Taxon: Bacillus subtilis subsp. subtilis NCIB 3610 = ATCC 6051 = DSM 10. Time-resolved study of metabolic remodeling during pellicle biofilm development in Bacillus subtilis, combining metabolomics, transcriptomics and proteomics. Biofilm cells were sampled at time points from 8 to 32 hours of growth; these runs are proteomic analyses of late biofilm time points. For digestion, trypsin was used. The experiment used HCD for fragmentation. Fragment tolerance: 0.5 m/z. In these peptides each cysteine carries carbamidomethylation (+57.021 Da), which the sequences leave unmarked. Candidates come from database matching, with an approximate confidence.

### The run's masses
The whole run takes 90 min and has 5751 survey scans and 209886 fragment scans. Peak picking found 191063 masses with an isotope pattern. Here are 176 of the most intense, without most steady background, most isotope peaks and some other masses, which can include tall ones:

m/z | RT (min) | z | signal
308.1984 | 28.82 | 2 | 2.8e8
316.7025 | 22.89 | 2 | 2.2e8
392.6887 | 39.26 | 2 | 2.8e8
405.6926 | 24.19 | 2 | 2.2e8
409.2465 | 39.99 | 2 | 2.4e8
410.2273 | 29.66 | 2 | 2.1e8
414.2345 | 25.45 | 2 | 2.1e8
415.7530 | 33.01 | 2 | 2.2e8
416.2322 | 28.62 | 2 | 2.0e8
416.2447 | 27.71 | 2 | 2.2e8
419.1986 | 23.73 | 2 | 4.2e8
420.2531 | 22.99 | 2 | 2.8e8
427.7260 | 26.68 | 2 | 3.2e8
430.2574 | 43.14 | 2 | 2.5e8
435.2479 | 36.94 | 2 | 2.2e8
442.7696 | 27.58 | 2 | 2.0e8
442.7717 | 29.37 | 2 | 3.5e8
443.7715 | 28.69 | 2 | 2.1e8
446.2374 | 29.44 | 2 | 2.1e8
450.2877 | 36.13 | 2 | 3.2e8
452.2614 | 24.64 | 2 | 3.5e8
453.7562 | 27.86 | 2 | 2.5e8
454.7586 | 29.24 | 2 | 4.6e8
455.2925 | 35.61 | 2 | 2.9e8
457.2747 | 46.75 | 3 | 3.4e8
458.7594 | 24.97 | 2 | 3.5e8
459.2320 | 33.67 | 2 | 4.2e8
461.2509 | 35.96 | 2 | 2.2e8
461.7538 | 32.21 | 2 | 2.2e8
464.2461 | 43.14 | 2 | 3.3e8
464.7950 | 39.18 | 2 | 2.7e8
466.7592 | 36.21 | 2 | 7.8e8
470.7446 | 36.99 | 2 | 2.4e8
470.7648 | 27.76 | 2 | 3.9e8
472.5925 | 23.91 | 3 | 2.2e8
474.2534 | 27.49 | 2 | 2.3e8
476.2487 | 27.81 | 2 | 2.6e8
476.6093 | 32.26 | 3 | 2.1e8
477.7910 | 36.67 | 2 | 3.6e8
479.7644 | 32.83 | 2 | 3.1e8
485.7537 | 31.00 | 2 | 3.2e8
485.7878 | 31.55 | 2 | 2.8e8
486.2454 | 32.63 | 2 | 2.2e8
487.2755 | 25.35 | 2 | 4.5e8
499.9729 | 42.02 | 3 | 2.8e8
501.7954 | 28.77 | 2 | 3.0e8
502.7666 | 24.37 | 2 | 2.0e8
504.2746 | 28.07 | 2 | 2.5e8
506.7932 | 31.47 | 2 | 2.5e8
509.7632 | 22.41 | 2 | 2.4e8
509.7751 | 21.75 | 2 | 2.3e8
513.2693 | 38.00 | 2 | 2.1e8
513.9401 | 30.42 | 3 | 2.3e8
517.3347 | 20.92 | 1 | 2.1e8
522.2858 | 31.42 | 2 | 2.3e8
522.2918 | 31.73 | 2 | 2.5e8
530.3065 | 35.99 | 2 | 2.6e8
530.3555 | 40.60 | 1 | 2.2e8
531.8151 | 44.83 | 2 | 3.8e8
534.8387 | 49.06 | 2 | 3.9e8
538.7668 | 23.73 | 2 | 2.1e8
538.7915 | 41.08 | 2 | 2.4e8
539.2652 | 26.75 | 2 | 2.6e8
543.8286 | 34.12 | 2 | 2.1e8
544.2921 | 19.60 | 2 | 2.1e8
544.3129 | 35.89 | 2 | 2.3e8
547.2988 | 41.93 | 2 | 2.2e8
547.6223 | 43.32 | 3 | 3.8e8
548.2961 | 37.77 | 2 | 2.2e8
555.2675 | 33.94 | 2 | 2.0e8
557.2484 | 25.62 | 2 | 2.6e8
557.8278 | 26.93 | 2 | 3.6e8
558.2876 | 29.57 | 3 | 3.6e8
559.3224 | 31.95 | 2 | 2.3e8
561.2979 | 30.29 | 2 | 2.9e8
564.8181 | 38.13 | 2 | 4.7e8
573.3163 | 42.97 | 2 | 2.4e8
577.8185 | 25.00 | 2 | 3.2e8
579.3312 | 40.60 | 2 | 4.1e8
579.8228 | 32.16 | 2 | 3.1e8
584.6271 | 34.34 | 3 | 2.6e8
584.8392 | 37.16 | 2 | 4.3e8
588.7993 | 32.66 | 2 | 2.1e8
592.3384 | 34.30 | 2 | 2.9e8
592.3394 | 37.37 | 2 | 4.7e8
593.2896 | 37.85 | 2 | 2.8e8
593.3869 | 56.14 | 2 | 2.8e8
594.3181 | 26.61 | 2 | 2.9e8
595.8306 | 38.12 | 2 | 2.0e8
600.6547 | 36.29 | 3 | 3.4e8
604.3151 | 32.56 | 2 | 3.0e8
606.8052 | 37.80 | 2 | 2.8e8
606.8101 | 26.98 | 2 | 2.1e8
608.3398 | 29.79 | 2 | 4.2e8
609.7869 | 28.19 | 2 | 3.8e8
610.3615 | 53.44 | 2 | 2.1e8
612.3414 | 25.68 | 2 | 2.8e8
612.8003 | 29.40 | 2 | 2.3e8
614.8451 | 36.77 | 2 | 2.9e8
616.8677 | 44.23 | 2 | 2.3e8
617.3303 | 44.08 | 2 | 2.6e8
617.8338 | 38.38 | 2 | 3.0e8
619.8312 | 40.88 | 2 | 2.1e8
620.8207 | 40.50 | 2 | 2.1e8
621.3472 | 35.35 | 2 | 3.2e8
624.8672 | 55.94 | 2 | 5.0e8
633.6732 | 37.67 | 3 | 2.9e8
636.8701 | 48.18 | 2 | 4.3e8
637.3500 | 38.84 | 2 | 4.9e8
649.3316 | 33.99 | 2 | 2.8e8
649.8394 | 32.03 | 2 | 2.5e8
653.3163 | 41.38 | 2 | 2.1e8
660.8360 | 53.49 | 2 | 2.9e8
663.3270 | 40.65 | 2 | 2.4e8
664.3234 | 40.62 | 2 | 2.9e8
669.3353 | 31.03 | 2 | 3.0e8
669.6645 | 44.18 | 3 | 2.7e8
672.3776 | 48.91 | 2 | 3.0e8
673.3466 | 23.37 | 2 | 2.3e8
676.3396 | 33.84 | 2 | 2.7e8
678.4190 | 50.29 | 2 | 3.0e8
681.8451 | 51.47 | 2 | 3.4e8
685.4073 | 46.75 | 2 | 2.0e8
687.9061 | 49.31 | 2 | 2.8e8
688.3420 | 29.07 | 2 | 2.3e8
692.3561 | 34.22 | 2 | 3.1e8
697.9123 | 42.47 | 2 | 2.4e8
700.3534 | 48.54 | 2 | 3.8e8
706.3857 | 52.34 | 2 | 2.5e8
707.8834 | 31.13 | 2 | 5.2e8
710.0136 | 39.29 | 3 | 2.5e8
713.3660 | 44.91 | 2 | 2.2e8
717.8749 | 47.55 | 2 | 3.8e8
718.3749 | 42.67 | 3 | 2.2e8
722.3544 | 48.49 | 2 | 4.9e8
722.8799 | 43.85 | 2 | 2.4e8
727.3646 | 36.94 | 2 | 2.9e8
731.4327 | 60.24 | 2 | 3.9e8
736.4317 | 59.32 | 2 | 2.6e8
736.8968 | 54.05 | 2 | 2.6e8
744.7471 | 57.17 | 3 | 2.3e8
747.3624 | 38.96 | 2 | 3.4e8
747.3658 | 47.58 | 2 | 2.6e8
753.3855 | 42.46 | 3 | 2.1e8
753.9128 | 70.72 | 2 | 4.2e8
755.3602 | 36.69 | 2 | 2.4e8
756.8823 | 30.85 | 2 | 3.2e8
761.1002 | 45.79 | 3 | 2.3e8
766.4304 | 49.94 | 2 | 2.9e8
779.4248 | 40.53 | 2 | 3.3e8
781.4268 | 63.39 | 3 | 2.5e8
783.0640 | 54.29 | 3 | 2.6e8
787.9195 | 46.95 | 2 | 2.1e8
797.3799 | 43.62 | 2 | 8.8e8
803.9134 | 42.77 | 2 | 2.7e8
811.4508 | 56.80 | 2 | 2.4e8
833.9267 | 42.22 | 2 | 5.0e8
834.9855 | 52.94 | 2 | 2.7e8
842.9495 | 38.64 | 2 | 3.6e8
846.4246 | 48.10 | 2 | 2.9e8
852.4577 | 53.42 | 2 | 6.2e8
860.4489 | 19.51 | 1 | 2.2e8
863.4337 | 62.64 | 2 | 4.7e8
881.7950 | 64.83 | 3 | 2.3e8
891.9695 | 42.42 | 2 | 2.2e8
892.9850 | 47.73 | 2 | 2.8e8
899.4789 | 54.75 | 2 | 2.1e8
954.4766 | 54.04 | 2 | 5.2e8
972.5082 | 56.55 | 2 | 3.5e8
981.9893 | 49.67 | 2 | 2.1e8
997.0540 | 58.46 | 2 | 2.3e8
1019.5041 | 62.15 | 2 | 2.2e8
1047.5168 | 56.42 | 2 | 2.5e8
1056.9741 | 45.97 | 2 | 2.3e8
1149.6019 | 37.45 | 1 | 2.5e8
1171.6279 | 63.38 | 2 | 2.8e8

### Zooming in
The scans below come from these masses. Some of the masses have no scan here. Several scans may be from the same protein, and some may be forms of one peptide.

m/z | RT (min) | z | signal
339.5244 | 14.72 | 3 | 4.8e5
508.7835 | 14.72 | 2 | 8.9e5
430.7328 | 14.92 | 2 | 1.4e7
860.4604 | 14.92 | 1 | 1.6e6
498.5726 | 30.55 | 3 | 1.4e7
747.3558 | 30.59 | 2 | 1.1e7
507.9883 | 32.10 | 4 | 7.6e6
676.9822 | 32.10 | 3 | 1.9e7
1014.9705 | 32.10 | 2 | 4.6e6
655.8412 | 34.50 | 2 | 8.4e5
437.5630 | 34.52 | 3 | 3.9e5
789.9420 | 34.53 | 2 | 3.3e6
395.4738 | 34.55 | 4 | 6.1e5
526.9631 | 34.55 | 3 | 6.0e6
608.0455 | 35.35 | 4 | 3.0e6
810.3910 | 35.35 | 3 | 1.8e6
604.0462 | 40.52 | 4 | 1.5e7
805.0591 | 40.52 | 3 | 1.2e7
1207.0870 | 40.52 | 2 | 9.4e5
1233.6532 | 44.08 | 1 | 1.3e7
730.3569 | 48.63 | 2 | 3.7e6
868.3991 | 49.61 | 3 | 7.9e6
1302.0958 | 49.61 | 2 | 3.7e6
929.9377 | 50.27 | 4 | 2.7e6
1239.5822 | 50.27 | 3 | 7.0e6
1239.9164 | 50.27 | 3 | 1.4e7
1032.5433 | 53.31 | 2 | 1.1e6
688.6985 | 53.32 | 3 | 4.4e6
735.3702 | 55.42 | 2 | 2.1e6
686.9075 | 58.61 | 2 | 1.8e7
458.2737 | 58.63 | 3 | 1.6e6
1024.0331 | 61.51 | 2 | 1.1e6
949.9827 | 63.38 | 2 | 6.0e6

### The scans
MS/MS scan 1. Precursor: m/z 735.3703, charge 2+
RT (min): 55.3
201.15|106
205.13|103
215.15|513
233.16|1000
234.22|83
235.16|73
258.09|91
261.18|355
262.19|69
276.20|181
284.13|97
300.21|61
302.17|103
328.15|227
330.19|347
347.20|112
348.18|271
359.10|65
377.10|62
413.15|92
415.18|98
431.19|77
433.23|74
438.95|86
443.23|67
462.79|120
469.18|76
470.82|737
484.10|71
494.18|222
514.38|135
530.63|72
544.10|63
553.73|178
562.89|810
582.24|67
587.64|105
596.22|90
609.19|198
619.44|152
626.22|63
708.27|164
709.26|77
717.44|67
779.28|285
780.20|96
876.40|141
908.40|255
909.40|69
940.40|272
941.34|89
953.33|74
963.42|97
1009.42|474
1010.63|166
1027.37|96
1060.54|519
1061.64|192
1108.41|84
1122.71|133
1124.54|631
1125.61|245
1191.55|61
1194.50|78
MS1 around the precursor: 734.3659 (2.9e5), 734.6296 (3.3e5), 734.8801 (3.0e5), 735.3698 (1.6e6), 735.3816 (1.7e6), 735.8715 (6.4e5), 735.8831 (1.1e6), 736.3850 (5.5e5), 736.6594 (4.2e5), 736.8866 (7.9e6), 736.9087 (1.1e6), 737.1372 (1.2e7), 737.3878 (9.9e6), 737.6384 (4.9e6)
Peptide: MTIPSPNM(ox)LFFR (confident, 99%)
Protein: Uncharacterized protein YxjG (yxjG, P42318)
Peak assignments:
233.16 → b2
562.89 → y9²⁺
470.82 → y7²⁺
1124.54 → y9
215.15 → b2-H2O
940.40 → y7
1125.61 → y9 13C
328.15 → b3-H2O
609.19 → b6-H2O
619.44 → y10²⁺
514.38 → y8²⁺
205.13 → a2
415.18 → a4
1027.37 → y8
941.34 → y7 13C
469.18 → y3
443.23 → b4
582.24 → y4

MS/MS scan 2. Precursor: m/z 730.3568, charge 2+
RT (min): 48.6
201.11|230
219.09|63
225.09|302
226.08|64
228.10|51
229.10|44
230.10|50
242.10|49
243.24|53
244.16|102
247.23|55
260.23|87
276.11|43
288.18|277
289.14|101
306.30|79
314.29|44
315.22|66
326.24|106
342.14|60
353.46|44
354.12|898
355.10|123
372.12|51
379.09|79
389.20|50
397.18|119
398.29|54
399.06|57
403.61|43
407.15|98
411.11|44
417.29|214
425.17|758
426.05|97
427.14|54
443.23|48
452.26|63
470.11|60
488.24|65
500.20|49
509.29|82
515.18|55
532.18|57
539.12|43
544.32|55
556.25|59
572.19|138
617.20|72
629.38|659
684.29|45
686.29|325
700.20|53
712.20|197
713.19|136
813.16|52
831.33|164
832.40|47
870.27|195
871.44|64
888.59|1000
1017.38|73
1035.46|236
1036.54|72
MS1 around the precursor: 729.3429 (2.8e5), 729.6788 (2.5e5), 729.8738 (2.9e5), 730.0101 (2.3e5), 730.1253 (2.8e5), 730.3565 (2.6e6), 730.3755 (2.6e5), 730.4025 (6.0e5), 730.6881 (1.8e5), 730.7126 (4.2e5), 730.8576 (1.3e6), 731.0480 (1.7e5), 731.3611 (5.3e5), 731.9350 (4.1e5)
Peptide: (pyro)-QIEAFGTTPDELR (confident, 99%)
Protein: Uncharacterized protein YxjG (yxjG, P42318)
Peak assignments:
888.59 → y8
354.12 → b3
425.17 → b4
629.38 → y5
225.09 → b2
288.18 → y2
1035.46 → y9
417.29 → y3
712.20 → b7-H2O
831.33 → b8 or y7
572.19 → b5
355.10 → b3 13C
397.18 → a4
326.24 → a3
407.15 → b4-H2O
426.05 → b4 13C
509.29 → y9-H2O²⁺
1017.38 → y9-H2O
1036.54 → y9 13C
532.18 → y4
515.18 → y4-NH3
544.32 → a5

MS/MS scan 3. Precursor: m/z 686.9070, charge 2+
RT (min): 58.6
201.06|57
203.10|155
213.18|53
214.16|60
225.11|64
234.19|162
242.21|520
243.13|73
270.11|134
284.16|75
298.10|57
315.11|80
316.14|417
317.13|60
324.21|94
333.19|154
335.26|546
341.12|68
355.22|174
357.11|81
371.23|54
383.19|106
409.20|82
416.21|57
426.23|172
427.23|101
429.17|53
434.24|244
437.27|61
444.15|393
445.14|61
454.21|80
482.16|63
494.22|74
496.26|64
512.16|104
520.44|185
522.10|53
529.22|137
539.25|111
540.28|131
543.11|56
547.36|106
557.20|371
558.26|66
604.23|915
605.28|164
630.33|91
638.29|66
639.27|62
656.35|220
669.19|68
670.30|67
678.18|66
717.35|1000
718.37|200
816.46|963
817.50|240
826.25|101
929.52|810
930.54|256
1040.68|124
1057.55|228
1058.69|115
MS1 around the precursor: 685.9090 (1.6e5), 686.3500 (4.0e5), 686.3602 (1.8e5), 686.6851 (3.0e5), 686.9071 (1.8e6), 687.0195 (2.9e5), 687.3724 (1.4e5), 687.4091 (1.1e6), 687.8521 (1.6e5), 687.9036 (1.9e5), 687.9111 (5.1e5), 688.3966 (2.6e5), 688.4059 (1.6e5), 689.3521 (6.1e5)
Peptide: SDLQLVLGLVTSK (confident, 99%)
Protein: Uncharacterized protein YxjG (yxjG, P42318)
Peak assignments:
717.35 → y7
816.46 → y8
604.23 → y6
929.52 → y9
335.26 → y3
316.14 → b3
444.15 → b4
557.20 → b5
930.54 → y9 13C
434.24 → y4
817.50 → y8 13C
1057.55 → y10
656.35 → b6
718.37 → y7 13C
520.44 → y10-H2O²⁺
426.23 → b4-H2O
605.28 → y6 13C
234.19 → y2
203.10 → b2
540.28 → b5-NH3
1058.69 → y10 13C
539.25 → b5-H2O
547.36 → y5
409.20 → y8²⁺
638.29 → b6-H2O
558.26 → b5 13C
445.14 → b4 13C
298.10 → b3-H2O

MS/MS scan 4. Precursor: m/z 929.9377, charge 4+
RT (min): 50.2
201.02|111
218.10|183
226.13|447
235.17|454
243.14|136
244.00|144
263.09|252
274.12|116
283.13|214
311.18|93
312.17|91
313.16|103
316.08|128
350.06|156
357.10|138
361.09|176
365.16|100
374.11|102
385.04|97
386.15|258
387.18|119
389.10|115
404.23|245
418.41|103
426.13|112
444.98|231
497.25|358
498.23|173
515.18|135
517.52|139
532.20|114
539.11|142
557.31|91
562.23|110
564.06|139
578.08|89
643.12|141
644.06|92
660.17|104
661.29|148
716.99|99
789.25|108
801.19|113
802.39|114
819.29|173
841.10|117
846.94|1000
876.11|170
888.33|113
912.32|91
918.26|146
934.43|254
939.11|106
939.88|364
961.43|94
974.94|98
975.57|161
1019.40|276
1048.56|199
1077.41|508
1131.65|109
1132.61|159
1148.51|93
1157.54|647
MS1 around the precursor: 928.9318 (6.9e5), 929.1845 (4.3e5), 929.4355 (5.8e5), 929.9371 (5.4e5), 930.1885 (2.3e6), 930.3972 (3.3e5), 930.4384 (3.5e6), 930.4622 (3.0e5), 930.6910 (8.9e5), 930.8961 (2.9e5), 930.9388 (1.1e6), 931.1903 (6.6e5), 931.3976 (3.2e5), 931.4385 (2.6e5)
Peptide: YVSLDQLCLSPQCGFASTEEGNKLTEEQQWAK (confident, 99%)
Protein: Uncharacterized protein YxjG (yxjG, P42318)
Peak assignments:
846.94 → y22³⁺
1077.41 → y19²⁺
235.17 → a2
939.88 → y16²⁺
1019.40 → y8
263.09 → b2
404.23 → y3
1048.56 → y18²⁺
218.10 → y2
819.29 → b7
1132.61 → y9
350.06 → b3
918.26 → y7
515.18 → y4-NH3
532.20 → y4
201.02 → y2-NH3
789.25 → y6
660.17 → y5
974.94 → y17²⁺
961.43 → b8-H2O
578.08 → b5

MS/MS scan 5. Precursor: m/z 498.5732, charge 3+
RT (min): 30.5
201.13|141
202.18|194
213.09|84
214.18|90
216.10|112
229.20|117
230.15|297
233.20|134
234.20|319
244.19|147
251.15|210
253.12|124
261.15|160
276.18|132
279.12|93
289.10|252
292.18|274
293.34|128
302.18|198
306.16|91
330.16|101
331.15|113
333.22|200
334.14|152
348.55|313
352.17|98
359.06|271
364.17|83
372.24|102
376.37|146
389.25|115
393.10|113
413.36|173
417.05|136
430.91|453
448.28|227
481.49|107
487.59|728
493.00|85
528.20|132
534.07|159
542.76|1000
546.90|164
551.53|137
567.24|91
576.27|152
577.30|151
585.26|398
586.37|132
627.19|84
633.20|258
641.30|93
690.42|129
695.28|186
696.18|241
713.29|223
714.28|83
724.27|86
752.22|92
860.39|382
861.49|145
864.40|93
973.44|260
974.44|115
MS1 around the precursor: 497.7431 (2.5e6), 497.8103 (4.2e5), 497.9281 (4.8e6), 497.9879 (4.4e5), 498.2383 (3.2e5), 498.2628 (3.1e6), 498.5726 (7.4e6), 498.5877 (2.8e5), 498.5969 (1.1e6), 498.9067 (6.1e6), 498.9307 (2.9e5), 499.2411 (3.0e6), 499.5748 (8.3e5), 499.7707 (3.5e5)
Peptide: NDYQLFQHDVSK (confident, 99%)
Protein: Uncharacterized protein YxjG (yxjG, P42318)
Peak assignments:
487.59 → y8²⁺
430.91 → y7²⁺
585.26 → y5
860.39 → y7
234.20 → y2
230.15 → b2
973.44 → y8
448.28 → y4
713.29 → y6
333.22 → y3
861.49 → y7 13C
551.53 → y9²⁺
586.37 → y5 13C
690.42 → y11²⁺
974.44 → y8 13C
393.10 → b3
567.24 → y5-H2O
714.28 → y6 13C

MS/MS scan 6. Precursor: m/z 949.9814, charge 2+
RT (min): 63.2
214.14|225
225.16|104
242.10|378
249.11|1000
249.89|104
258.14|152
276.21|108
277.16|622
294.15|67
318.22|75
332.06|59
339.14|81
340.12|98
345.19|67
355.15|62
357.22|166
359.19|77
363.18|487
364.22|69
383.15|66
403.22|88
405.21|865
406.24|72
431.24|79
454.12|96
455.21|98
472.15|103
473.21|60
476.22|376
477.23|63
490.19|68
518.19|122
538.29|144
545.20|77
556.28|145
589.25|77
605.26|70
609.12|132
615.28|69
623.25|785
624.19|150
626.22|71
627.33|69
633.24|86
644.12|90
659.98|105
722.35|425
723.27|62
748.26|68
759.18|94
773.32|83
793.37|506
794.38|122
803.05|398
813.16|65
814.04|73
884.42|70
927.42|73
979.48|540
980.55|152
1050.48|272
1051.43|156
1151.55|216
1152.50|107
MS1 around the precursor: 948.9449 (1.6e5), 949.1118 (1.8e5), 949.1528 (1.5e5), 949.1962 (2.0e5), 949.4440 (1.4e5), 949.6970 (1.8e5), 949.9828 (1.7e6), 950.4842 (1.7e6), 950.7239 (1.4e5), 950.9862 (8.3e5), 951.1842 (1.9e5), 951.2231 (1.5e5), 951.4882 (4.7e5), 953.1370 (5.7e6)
Peptide: YLQLDDTAWAVFLSEK (confident, 99%)
Protein: Uncharacterized protein YxjG (yxjG, P42318)
Peak assignments:
249.11 → a2
405.21 → b3
623.25 → y5
277.16 → b2
979.48 → y8
793.37 → y7
363.18 → y3
722.35 → y6
476.22 → y4
1050.48 → y9
1151.55 → y10
1051.43 → y9 13C
980.55 → y8 13C
258.14 → y2-H2O
624.19 → y5 13C
794.38 → y7 13C
518.19 → b4
276.21 → y2
1152.50 → y10 13C
633.24 → b5
406.24 → b3 13C
615.28 → b5-H2O
364.22 → y3 13C
748.26 → b6
345.19 → y3-H2O
477.23 → y4 13C
723.27 → y6 13C

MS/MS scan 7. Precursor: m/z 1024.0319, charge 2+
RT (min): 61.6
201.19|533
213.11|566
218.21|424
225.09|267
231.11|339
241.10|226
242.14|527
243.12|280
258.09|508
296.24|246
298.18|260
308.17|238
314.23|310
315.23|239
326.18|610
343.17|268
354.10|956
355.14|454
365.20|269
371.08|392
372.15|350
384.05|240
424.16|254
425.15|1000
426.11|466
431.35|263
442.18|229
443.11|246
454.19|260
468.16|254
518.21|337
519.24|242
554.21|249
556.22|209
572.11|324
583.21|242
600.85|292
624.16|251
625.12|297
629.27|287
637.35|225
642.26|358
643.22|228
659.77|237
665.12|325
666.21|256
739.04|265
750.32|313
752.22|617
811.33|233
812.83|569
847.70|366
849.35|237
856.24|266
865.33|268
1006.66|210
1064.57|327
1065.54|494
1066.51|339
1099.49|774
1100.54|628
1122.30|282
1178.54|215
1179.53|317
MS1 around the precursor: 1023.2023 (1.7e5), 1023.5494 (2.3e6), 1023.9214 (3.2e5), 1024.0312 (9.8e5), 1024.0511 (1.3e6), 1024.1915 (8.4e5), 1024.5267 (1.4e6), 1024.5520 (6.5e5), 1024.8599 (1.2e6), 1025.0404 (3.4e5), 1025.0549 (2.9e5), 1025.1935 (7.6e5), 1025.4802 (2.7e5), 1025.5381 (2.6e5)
Relative to scan 2, the neutral mass is about 587.35 Da heavier. Shared peaks include scan 2's b2, b3, b4 and b5.
Peptide: (pyro)-QIEAFGTTPDELRQLFAK (fairly confident, 90%)
Protein: Uncharacterized protein YxjG (yxjG, P42318)
Peak assignments:
425.15 → b4
354.10 → b3
326.18 → a3
218.21 → y2
847.70 → y15²⁺
572.11 → b5
629.27 → b6
365.20 → y3
225.09 → b2
554.21 → b5-H2O

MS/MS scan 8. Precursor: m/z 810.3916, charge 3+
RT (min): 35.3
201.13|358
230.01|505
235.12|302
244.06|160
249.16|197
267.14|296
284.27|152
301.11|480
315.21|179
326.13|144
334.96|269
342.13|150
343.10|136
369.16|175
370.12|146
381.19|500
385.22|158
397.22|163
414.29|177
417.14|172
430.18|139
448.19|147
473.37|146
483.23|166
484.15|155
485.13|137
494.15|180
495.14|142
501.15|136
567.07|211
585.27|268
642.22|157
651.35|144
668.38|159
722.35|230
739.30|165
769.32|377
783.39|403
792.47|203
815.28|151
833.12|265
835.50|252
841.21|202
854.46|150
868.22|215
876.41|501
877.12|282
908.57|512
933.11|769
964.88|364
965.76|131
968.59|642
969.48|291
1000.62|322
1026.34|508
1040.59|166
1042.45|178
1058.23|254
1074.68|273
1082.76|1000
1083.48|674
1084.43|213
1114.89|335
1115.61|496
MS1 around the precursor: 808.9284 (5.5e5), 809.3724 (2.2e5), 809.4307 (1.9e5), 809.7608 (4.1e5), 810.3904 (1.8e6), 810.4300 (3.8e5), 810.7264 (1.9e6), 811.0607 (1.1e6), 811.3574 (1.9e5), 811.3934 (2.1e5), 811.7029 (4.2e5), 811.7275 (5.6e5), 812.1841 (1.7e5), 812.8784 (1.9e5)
Peptide: SINDAIADRPDDLTVTM(ox)HICR (confident, 99%)
Protein: Uncharacterized protein YxjG (yxjG, P42318)
Peak assignments:
908.57 → y15²⁺
964.88 → y16²⁺
201.13 → b2
1114.89 → y19²⁺
1000.62 → y17²⁺
334.96 → y2
585.27 → y4
833.12 → y6
1058.23 → y18²⁺
315.21 → b3
417.14 → y6²⁺
483.23 → b5-H2O
642.22 → b12²⁺
815.28 → y13²⁺ or y6-H2O
448.19 → y3
430.18 → b4 or y3-H2O
501.15 → b5

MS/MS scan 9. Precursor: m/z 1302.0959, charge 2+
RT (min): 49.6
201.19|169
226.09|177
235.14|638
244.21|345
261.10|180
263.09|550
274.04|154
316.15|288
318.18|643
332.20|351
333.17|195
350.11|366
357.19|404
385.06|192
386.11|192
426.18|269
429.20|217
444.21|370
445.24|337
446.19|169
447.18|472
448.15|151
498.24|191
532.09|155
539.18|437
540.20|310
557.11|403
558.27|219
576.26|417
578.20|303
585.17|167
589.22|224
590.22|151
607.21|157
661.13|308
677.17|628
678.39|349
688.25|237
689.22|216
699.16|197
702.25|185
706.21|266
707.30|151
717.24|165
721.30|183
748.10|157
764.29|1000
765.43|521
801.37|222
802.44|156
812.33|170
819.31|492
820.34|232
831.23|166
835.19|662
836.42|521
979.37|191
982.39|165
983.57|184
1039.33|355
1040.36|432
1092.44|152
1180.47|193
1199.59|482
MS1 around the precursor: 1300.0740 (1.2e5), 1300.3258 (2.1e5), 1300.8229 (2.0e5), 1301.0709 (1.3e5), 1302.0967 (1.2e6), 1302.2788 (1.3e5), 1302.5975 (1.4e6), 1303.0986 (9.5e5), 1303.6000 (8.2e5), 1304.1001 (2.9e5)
Compared with scan 4, the neutral mass is about 1113.54 Da lighter. The peaks in common include scan 4's b2, b3, b5 and b7.
Peptide: YVSLDQLCLSPQCGFASTEEGNK (confident, 99%)
Protein: Uncharacterized protein YxjG (yxjG, P42318)
Peak assignments:
764.29 → y7
835.19 → y8
318.18 → y3
235.14 → a2
677.17 → y6
263.09 → b2
765.43 → y7 13C
819.31 → b7
1199.59 → y11
447.18 → y4
576.26 → y5
350.11 → b3
1039.33 → y10
332.20 → b3-H2O
578.20 → b5
706.21 → b6
688.25 → b6-H2O
820.34 → b7 13C
801.37 → b7-H2O
429.20 → y4-H2O
979.37 → b8
261.10 → y2
982.39 → y9
1092.44 → b9
448.15 → y4 13C
707.30 → b6 13C

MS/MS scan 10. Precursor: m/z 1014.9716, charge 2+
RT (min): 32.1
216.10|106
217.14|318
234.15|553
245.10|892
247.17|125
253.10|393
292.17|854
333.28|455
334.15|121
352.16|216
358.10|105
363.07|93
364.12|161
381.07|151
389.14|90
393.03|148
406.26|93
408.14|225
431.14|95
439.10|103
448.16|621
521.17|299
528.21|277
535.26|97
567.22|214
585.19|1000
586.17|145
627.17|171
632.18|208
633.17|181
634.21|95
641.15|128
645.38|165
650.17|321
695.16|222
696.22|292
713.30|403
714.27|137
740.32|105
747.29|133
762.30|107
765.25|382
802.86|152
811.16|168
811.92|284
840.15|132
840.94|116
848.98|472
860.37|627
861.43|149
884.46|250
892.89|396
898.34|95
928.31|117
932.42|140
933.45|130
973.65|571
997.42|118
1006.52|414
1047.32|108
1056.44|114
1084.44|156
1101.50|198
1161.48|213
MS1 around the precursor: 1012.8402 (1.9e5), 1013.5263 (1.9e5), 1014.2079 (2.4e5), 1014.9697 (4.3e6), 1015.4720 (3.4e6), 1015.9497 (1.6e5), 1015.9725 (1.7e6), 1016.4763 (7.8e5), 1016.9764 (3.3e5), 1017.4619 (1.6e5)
Compared with scan 5, this peptide measures about 535.23 Da heavier. The peaks in common include that scan's y2, y3, y4, y5, y6, y7 and y8. Shifted by that mass: scan 5's b2 to 765.25 (b6 here), b3 to 928.31 (b7 here).
Peptide: DEYKNDYQLFQHDVSK (confident, 99%)
Protein: Uncharacterized protein YxjG (yxjG, P42318)
Peak assignments:
585.19 → y5
245.10 → b2
860.37 → y7
448.16 → y4
973.65 → y8
234.15 → y2
848.98 → b13²⁺
333.28 → y3
713.30 → y6
892.89 → y14²⁺
765.25 → b6
650.17 → b5
217.14 → a2
696.22 → y6-NH3
408.14 → b3
567.22 → y5-H2O
632.18 → b5-H2O
1101.50 → y9
861.43 → y7 13C
586.17 → y5 13C
714.27 → y6 13C
747.29 → b6-H2O or y12²⁺
928.31 → b7
1056.44 → b8
216.10 → y2-H2O
431.14 → y4-NH3

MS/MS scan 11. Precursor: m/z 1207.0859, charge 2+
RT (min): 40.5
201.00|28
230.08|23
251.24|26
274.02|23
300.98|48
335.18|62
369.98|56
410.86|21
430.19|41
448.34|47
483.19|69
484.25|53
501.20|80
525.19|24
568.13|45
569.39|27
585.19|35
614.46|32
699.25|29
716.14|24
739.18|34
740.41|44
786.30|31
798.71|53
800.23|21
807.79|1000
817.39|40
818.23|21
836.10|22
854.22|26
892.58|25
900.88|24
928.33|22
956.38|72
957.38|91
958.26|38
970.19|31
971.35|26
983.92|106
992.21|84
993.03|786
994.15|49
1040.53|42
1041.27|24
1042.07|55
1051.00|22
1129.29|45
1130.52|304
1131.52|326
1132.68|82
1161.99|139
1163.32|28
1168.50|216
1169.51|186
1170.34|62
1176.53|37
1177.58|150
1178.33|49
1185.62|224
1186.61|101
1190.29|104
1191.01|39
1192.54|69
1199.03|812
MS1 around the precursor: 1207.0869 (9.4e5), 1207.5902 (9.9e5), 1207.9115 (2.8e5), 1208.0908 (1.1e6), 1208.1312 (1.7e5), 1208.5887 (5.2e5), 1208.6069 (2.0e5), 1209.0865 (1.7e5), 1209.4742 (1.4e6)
Compared with scan 8, this peptide measures about 16.00 Da lighter. Shared peaks include scan 8's b2, b5, y2 and y4. Moved by the same mass, divided by the ion's charge: scan 8's y6 to 817.39, y16²⁺ to 957.38, y17²⁺ to 992.21.
Peptide: SINDAIADRPDDLTVTMHICR (confident, 99%)
Protein: Uncharacterized protein YxjG (yxjG, P42318)
Peak assignments:
807.79 → y13²⁺
1199.03 → prec-NH3²⁺
1130.52 → y9
1168.50 → b11
1169.51 → b11 13C
957.38 → y16²⁺
992.21 → y17²⁺
501.20 → b5
956.38 → b9
483.19 → b5-H2O
335.18 → y2
568.13 → y4-NH3
817.39 → y6
585.19 → y4
699.25 → y5-NH3
201.00 → b2
716.14 → y5
818.23 → y6 13C

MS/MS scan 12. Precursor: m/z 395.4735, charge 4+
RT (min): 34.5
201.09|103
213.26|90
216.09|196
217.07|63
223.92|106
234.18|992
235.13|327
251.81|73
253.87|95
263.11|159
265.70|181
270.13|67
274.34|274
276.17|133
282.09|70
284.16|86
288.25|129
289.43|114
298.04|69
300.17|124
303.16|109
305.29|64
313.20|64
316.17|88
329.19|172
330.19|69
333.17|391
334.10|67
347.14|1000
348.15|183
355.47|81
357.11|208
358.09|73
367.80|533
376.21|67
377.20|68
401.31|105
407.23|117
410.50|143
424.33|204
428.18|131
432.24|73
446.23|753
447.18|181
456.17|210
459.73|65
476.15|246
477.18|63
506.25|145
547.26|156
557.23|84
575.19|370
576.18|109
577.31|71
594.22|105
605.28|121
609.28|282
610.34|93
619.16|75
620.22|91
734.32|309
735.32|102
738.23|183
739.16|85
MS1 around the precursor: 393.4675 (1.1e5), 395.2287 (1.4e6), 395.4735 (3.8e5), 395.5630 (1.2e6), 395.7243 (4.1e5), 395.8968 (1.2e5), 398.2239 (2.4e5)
Peptide: LRHVVEIANDVWK (confident, 99%)
Protein: Uncharacterized protein YxjG (yxjG, P42318)
Peak assignments:
367.80 → b6²⁺
333.17 → y2
734.32 → b6
274.34 → y4²⁺
424.33 → b7²⁺
547.26 → y4
506.25 → b4
605.28 → b5
407.23 → b3
303.16 → b5²⁺
735.32 → b6 13C
253.87 → b4²⁺
316.17 → y2-NH3
432.24 → y3
270.13 → b2
459.73 → b8²⁺

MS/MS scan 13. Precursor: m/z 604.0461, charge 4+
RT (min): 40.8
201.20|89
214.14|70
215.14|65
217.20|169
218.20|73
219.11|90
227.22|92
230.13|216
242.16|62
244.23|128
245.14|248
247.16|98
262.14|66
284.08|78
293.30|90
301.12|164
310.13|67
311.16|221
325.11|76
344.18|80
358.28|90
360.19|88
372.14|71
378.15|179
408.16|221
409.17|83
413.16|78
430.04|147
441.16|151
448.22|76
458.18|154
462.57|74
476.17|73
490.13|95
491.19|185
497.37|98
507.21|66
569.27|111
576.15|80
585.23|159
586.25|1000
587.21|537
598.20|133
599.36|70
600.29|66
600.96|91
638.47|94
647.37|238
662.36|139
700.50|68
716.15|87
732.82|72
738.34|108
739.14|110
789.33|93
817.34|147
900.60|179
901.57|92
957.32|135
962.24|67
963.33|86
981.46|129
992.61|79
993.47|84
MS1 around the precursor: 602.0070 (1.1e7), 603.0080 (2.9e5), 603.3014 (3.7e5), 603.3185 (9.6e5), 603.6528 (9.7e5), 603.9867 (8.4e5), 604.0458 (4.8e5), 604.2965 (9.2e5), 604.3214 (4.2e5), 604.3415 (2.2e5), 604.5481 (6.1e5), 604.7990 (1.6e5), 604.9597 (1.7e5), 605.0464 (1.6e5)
Same neutral mass as scan 11, at another charge and at about the same time. Shared peaks include scan 11's b2, y4, y5, y6, y16²⁺ and y17²⁺.
Peptide: SINDAIADRPDDLTVTMHICR (fairly confident, 90%)
Protein: Uncharacterized protein YxjG (yxjG, P42318)
Peak assignments:
586.25 → a6
900.60 → y15²⁺
585.23 → y4
817.34 → y6
430.04 → b4 or y3-H2O
957.32 → y16²⁺
638.47 → y16³⁺
293.30 → y4²⁺
201.20 → b2
716.15 → y5
992.61 → y17²⁺
413.16 → b4-NH3
448.22 → y3
700.50 → y18³⁺

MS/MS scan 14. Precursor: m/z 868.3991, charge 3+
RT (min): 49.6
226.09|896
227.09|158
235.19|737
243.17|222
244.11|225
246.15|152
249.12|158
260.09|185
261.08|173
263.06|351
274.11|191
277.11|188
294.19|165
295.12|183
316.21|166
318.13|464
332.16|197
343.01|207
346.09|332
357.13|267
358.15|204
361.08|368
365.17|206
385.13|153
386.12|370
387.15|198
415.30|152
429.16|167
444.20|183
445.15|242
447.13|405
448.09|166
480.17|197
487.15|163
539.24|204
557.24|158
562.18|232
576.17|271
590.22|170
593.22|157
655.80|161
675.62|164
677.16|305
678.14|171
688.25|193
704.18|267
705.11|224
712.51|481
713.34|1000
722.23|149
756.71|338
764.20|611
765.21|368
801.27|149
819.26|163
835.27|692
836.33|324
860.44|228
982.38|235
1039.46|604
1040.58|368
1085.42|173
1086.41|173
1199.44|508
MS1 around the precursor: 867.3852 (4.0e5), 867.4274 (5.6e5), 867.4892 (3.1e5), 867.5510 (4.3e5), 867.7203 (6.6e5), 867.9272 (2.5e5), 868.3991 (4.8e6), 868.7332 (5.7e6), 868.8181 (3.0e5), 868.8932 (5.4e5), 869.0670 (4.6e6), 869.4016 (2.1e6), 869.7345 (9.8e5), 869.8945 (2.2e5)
Same neutral mass as scan 9, in a different charge state and at about the same time. The peaks in common include scan 9's y4, y5, y6, y7, y8, y9, y10 and y11.
Peptide: YVSLDQLCLSPQCGFASTEEGNK (confident, 99%)
Protein: Uncharacterized protein YxjG (yxjG, P42318)
Peak assignments:
235.19 → a2
835.27 → y8
764.20 → y7
1039.46 → y10
1199.44 → y11
712.51 → y13²⁺
318.13 → y3
447.13 → y4
765.21 → y7 13C
1040.58 → y10 13C
263.06 → b2
756.71 → y14²⁺
836.33 → y8 13C
677.16 → y6
576.17 → y5
445.15 → b4-H2O
982.38 → y9
332.16 → b3-H2O
688.25 → b6-H2O
261.08 → y2
678.14 → y6 13C
429.16 → y4-H2O
448.09 → y4 13C
819.26 → b7
801.27 → b7-H2O

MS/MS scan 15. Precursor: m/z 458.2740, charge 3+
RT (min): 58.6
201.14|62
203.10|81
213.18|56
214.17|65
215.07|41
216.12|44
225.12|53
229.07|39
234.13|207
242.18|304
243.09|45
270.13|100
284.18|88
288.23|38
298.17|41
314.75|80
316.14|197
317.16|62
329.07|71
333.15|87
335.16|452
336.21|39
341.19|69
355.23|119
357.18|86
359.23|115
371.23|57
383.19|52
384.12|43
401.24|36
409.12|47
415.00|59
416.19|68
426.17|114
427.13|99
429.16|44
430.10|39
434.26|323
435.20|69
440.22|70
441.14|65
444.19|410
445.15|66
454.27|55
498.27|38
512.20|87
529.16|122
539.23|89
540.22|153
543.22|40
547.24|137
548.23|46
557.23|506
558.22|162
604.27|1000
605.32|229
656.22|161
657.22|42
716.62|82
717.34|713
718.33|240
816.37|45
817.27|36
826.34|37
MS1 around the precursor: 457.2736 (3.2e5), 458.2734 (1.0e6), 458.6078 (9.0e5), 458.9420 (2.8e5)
Same neutral mass as scan 3, in a different charge state and at about the same time. The peaks in common include scan 3's b5, b6, y2, y3, y4, y5, y6 and y7.
Peptide: SDLQLVLGLVTSK (confident, 99%)
Protein: Uncharacterized protein YxjG (yxjG, P42318)
Peak assignments:
604.27 → y6
717.34 → y7
557.23 → b5
335.16 → y3
444.19 → b4
434.26 → y4
718.33 → y7 13C
605.32 → y6 13C
234.13 → y2
316.14 → b3
558.22 → b5 13C
656.22 → b6
540.22 → b5-NH3
547.24 → y5
359.23 → y7²⁺
426.17 → b4-H2O
539.23 → b5-H2O
203.10 → b2
435.20 → y4 13C
445.15 → b4 13C
548.23 → y5 13C
216.12 → y2-H2O
657.22 → b6 13C
298.17 → b3-H2O
826.34 → b8

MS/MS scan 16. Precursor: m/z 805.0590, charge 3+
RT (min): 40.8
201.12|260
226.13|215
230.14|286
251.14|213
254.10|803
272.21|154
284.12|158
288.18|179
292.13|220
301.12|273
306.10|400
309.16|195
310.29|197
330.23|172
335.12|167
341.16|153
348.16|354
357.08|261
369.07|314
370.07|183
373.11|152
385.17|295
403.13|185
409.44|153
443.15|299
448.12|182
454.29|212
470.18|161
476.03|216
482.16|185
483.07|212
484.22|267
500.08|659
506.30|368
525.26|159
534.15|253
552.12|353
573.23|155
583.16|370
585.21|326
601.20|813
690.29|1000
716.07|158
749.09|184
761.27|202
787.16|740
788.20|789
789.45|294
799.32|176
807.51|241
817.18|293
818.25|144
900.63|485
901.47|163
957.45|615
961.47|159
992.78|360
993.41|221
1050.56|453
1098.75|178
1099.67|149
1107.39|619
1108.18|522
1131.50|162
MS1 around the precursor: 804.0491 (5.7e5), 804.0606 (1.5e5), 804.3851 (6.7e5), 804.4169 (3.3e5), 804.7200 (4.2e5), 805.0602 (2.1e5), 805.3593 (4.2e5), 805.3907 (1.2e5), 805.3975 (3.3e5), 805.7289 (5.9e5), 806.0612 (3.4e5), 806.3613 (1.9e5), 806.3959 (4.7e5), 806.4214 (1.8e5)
The same neutral mass as scan 13, at another charge and at about the same time. Recurring here: scan 13's b2, y3, y4, y6, y15²⁺, y16²⁺ and y17²⁺.
Peptide: SINDAIADRPDDLTVTMHICR (confident, 99%)
Protein: Uncharacterized protein YxjG (yxjG, P42318)
Peak assignments:
1107.39 → y19²⁺
957.45 → y16²⁺
900.63 → y15²⁺
992.78 → y17²⁺
585.21 → y4
817.18 → y6
484.22 → b5-NH3
201.12 → b2
807.51 → y13²⁺
448.12 → y3
335.12 → y2
409.44 → y6²⁺
818.25 → y6 13C

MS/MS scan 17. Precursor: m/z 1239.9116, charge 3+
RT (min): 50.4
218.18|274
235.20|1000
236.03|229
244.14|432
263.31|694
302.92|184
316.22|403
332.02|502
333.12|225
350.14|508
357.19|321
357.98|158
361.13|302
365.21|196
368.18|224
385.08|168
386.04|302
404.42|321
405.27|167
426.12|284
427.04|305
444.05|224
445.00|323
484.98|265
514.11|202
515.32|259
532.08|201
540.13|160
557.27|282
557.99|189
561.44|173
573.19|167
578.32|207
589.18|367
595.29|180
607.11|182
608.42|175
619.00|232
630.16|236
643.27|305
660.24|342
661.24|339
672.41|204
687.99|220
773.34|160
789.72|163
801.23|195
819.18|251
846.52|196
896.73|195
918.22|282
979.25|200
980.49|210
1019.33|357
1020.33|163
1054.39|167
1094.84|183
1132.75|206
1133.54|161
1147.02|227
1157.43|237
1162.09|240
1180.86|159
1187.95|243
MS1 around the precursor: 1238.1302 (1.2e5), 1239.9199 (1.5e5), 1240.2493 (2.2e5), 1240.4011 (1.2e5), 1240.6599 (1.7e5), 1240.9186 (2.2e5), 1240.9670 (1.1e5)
Peptide: YVSLDQLCLSPQCGFASTEEGN(deam)KLTEEQQWAK (tentative, 40%) or YVSLDQLCLSPQCGFASTEEGNKLTEEQQWAK isolated at M+1 (doubtful, 25%) or YVSLDQLCLSPQ(deam)CGFASTEEGNKLTEEQQWAK (doubtful, 10%) or YVSLDQ(deam)LCLSPQCGFASTEEGNKLTEEQQWAK (doubtful, 5%)
Protein: Uncharacterized protein YxjG (yxjG, P42318), if the peptide is right
Peak assignments, taking the likeliest candidate:
235.20 → a2
263.31 → b2
350.14 → b3
332.02 → b3-H2O
1019.33 → y8
660.24 → y5
404.42 → y3
386.04 → y3-H2O
918.22 → y7
218.18 → y2
819.18 → b7
1157.43 → y20²⁺
578.32 → b5
532.08 → y4
979.25 → b8
1020.33 → y8 13C

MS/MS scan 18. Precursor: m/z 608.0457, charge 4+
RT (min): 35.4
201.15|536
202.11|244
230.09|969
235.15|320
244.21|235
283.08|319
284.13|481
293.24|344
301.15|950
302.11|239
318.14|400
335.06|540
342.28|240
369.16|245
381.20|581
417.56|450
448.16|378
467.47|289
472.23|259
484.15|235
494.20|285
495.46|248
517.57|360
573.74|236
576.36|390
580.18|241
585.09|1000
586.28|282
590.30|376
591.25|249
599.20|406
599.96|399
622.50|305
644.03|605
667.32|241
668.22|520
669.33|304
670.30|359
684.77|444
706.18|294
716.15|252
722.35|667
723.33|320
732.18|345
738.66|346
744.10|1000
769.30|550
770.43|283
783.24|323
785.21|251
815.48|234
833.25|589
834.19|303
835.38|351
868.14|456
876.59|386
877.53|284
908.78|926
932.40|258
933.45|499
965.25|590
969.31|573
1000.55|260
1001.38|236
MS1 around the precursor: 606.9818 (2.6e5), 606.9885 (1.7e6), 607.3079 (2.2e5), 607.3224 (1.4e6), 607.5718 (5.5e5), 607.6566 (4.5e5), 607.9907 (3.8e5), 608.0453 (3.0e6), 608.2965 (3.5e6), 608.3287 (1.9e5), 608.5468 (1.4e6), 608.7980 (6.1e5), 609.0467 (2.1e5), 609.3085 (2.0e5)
The same neutral mass as scan 8, at another charge and at about the same time. Recurring here: scan 8's b2, y2, y3, y6, y15²⁺, y16²⁺ and y17²⁺.
Peptide: SINDAIADRPDDLTVTM(ox)HICR (confident, 99%)
Protein: Uncharacterized protein YxjG (yxjG, P42318)
Peak assignments:
585.09 → y4 or b11²⁺
908.78 → y15²⁺
965.25 → y16²⁺
833.25 → y6
335.06 → y2
201.15 → b2
448.16 → y3
732.18 → y5
834.19 → y6 13C
1000.55 → y17²⁺
932.40 → y7
667.32 → b7-H2O or y17³⁺
573.74 → y9²⁺
484.15 → b5-NH3
815.48 → y13²⁺

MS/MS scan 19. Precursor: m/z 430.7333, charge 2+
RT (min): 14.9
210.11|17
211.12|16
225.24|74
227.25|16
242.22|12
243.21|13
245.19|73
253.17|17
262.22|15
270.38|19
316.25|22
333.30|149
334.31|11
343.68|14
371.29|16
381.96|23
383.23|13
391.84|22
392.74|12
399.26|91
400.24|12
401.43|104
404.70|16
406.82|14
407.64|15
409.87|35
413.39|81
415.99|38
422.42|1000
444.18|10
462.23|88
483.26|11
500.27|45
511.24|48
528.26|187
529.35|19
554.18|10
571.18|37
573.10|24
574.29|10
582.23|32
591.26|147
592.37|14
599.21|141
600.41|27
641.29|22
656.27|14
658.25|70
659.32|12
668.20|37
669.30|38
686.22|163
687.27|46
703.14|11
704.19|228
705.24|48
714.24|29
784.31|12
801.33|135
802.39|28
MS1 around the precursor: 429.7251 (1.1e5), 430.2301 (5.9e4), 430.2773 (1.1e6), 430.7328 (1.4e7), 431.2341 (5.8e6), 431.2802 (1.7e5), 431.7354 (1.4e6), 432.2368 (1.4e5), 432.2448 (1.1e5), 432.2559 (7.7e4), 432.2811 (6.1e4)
Peptide: RIEEASR (confident, 99%)
Protein: Uncharacterized protein YxjG (yxjG, P42318)
Peak assignments:
704.19 → y6
528.26 → b4
686.22 → b6
333.30 → y3
591.26 → y5
599.21 → b5
399.26 → b3
462.23 → y4
245.19 → y2-NH3
705.24 → y6 13C
511.24 → b4-NH3
500.27 → a4
669.30 → b6-NH3
668.20 → b6-H2O
582.23 → b5-NH3
573.10 → y5-H2O
316.25 → y3-NH3
529.35 → b4 13C
592.37 → y5 13C
400.24 → b3 13C
574.29 → y5-H2O 13C

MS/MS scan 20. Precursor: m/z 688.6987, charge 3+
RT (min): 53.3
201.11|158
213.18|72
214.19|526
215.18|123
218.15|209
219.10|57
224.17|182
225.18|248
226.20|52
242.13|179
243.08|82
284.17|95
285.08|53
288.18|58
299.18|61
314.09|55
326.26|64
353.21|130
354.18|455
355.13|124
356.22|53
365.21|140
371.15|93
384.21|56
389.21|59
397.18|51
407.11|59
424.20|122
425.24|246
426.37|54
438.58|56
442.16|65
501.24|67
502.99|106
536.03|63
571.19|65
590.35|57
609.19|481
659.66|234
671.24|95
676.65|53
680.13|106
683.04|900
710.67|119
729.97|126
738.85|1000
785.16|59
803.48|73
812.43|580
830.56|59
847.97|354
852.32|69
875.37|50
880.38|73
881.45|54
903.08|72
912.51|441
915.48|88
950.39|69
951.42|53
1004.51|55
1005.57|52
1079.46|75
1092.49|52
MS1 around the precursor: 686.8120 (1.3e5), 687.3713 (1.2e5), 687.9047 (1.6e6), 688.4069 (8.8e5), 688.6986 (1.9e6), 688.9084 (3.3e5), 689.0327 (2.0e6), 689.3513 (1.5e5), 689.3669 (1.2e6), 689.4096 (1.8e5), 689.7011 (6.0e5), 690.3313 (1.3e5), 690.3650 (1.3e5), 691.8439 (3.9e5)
Against scan 7, the neutral mass is about 17.03 Da heavier. The peaks in common include that scan's y2 and y3. Moved by the same mass: scan 7's b2 to 242.13, b3 to 371.15, b4 to 442.16.
Peptide: QIEAFGTTPDELRQLFAK (confident, 99%)
Protein: Uncharacterized protein YxjG (yxjG, P42318)
Peak assignments:
738.85 → y13²⁺
683.04 → prec-H2O³⁺
214.19 → a2
609.19 → y10²⁺
354.18 → b3-NH3
225.18 → b2-NH3
425.24 → b4-NH3
659.66 → y11²⁺
218.15 → y2
224.17 → b2-H2O
242.13 → b2
201.11 → y2-NH3
365.21 → y3
353.21 → b3-H2O
729.97 → b13²⁺
355.13 → b3-NH3 13C
424.20 → b4-H2O
502.99 → y8²⁺
371.15 → b3
442.16 → b4
571.19 → b5-H2O
1004.51 → y8
426.37 → b4-NH3 13C

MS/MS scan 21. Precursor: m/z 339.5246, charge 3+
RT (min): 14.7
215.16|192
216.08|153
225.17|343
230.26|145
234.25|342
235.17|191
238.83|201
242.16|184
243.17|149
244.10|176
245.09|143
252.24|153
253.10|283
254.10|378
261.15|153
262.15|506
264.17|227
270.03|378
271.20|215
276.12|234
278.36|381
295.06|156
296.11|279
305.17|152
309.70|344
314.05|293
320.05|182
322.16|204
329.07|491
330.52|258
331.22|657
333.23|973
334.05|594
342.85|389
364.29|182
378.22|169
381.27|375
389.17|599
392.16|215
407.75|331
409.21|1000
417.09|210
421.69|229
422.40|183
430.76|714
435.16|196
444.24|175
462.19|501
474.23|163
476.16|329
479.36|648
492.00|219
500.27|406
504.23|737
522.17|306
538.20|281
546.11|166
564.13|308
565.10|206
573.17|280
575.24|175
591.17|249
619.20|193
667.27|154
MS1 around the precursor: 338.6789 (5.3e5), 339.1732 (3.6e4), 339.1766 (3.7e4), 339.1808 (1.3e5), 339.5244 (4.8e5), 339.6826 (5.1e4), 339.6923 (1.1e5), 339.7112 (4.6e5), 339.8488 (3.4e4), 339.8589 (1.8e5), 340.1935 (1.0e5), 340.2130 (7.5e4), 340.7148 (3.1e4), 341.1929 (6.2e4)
Against scan 19, the neutral mass is about 156.10 Da heavier. Recurring here: scan 19's y3, y4 and y5.
Peptide: RRIEEASR (confident, 99%)
Protein: Uncharacterized protein YxjG (yxjG, P42318)
Peak assignments:
333.23 → y3
430.76 → y7²⁺
262.15 → y2
462.19 → y4
342.85 → b5²⁺
278.36 → b4²⁺
296.11 → y5²⁺ or b2-NH3
591.17 → y5
421.69 → b7²⁺ or y7-H2O²⁺
378.22 → b6²⁺

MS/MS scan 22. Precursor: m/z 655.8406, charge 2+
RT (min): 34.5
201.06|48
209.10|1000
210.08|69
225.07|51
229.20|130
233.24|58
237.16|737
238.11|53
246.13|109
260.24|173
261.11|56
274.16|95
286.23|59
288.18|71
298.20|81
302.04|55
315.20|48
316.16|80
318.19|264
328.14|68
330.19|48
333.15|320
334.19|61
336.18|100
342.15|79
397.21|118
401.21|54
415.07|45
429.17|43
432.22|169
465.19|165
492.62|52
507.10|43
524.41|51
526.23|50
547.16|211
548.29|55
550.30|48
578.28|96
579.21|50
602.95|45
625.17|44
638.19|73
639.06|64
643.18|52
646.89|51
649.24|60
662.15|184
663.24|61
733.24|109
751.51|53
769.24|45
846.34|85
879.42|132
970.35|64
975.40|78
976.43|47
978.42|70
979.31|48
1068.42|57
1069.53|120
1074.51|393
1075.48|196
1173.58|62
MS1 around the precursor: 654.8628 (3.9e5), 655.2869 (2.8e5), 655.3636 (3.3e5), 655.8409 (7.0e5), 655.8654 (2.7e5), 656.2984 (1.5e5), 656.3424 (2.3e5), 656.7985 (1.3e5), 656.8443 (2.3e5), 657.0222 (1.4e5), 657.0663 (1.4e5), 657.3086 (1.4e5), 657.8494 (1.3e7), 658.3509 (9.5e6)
Relative to scan 12, the neutral mass is about 268.20 Da lighter. Shared peaks include that scan's y2, y3 and y4.
Peptide: HVVEIAN(deam)DVWK (confident, 98%)
Protein: Uncharacterized protein YxjG (yxjG, P42318)
Peak assignments:
209.10 → a2
237.16 → b2
1074.51 → y9
333.15 → y2
318.19 → b3-H2O
547.16 → y4
1075.48 → y9 13C
662.15 → y5
432.22 → y3
465.19 → b4
879.42 → b8
733.24 → y6
336.18 → b3
578.28 → b5
846.34 → y7
316.16 → y2-NH3
975.40 → y8
978.42 → b9
1173.58 → y10
663.24 → y5 13C
649.24 → b6
548.29 → y4 13C
646.89 → prec-H2O²⁺
315.20 → y2-H2O
979.31 → b9 13C
550.30 → a5
976.43 → y8 13C

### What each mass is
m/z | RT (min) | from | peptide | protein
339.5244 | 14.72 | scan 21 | RRIEEASR | yxjG
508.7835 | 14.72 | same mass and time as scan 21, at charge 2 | RRIEEASR | yxjG
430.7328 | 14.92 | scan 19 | RIEEASR | yxjG
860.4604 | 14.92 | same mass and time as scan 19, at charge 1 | RIEEASR | yxjG
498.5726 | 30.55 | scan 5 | NDYQLFQHDVSK | yxjG
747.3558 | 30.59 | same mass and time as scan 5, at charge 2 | NDYQLFQHDVSK | yxjG
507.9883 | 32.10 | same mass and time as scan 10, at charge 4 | DEYKNDYQLFQHDVSK | yxjG
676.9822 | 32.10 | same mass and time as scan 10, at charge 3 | DEYKNDYQLFQHDVSK | yxjG
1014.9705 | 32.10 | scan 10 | DEYKNDYQLFQHDVSK | yxjG
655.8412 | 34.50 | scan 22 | HVVEIAN(deam)DVWK | yxjG
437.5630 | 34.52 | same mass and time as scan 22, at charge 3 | HVVEIAN(deam)DVWK | yxjG
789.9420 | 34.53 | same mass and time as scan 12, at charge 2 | LRHVVEIANDVWK | yxjG
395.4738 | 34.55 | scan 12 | LRHVVEIANDVWK | yxjG
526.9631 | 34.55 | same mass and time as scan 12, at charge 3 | LRHVVEIANDVWK | yxjG
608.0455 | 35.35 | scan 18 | SINDAIADRPDDLTVTM(ox)HICR | yxjG
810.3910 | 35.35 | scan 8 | SINDAIADRPDDLTVTM(ox)HICR | yxjG
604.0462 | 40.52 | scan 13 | SINDAIADRPDDLTVTMHICR | yxjG
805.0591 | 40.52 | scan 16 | SINDAIADRPDDLTVTMHICR | yxjG
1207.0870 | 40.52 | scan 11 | SINDAIADRPDDLTVTMHICR | yxjG
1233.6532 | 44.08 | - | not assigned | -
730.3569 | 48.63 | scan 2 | (pyro)-QIEAFGTTPDELR | yxjG
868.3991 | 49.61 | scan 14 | YVSLDQLCLSPQCGFASTEEGNK | yxjG
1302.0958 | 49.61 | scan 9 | YVSLDQLCLSPQCGFASTEEGNK | yxjG
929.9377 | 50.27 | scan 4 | YVSLDQLCLSPQCGFASTEEGNKLTEEQQWAK | yxjG
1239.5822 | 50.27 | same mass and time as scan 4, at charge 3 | YVSLDQLCLSPQCGFASTEEGNKLTEEQQWAK | yxjG
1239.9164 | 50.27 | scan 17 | YVSLDQLCLSPQCGFASTEEGN(deam)KLTEEQQWAK (only a guess) | yxjG, if the peptide is right
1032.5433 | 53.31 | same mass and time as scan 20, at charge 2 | QIEAFGTTPDELRQLFAK | yxjG
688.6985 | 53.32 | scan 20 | QIEAFGTTPDELRQLFAK | yxjG
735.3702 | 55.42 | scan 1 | MTIPSPNM(ox)LFFR | yxjG
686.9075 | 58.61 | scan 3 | SDLQLVLGLVTSK | yxjG
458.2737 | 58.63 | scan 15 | SDLQLVLGLVTSK | yxjG
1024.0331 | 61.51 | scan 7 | (pyro)-QIEAFGTTPDELRQLFAK | yxjG
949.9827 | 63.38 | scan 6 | YLQLDDTAWAVFLSEK | yxjG

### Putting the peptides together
- Scans 1, 2, 3, 4, 5, 6, 7, 8, 9, 10, 11, 12, 13, 14, 15, 16, 18, 19, 20, 21 and 22: 14 peptides of Uncharacterized protein YxjG (yxjG, P42318). These scans cover residues 147-158, 164-179, 195-210, 214-252, 302-314 and 326-378 of its 378 residues. Scan 17 may belong here too.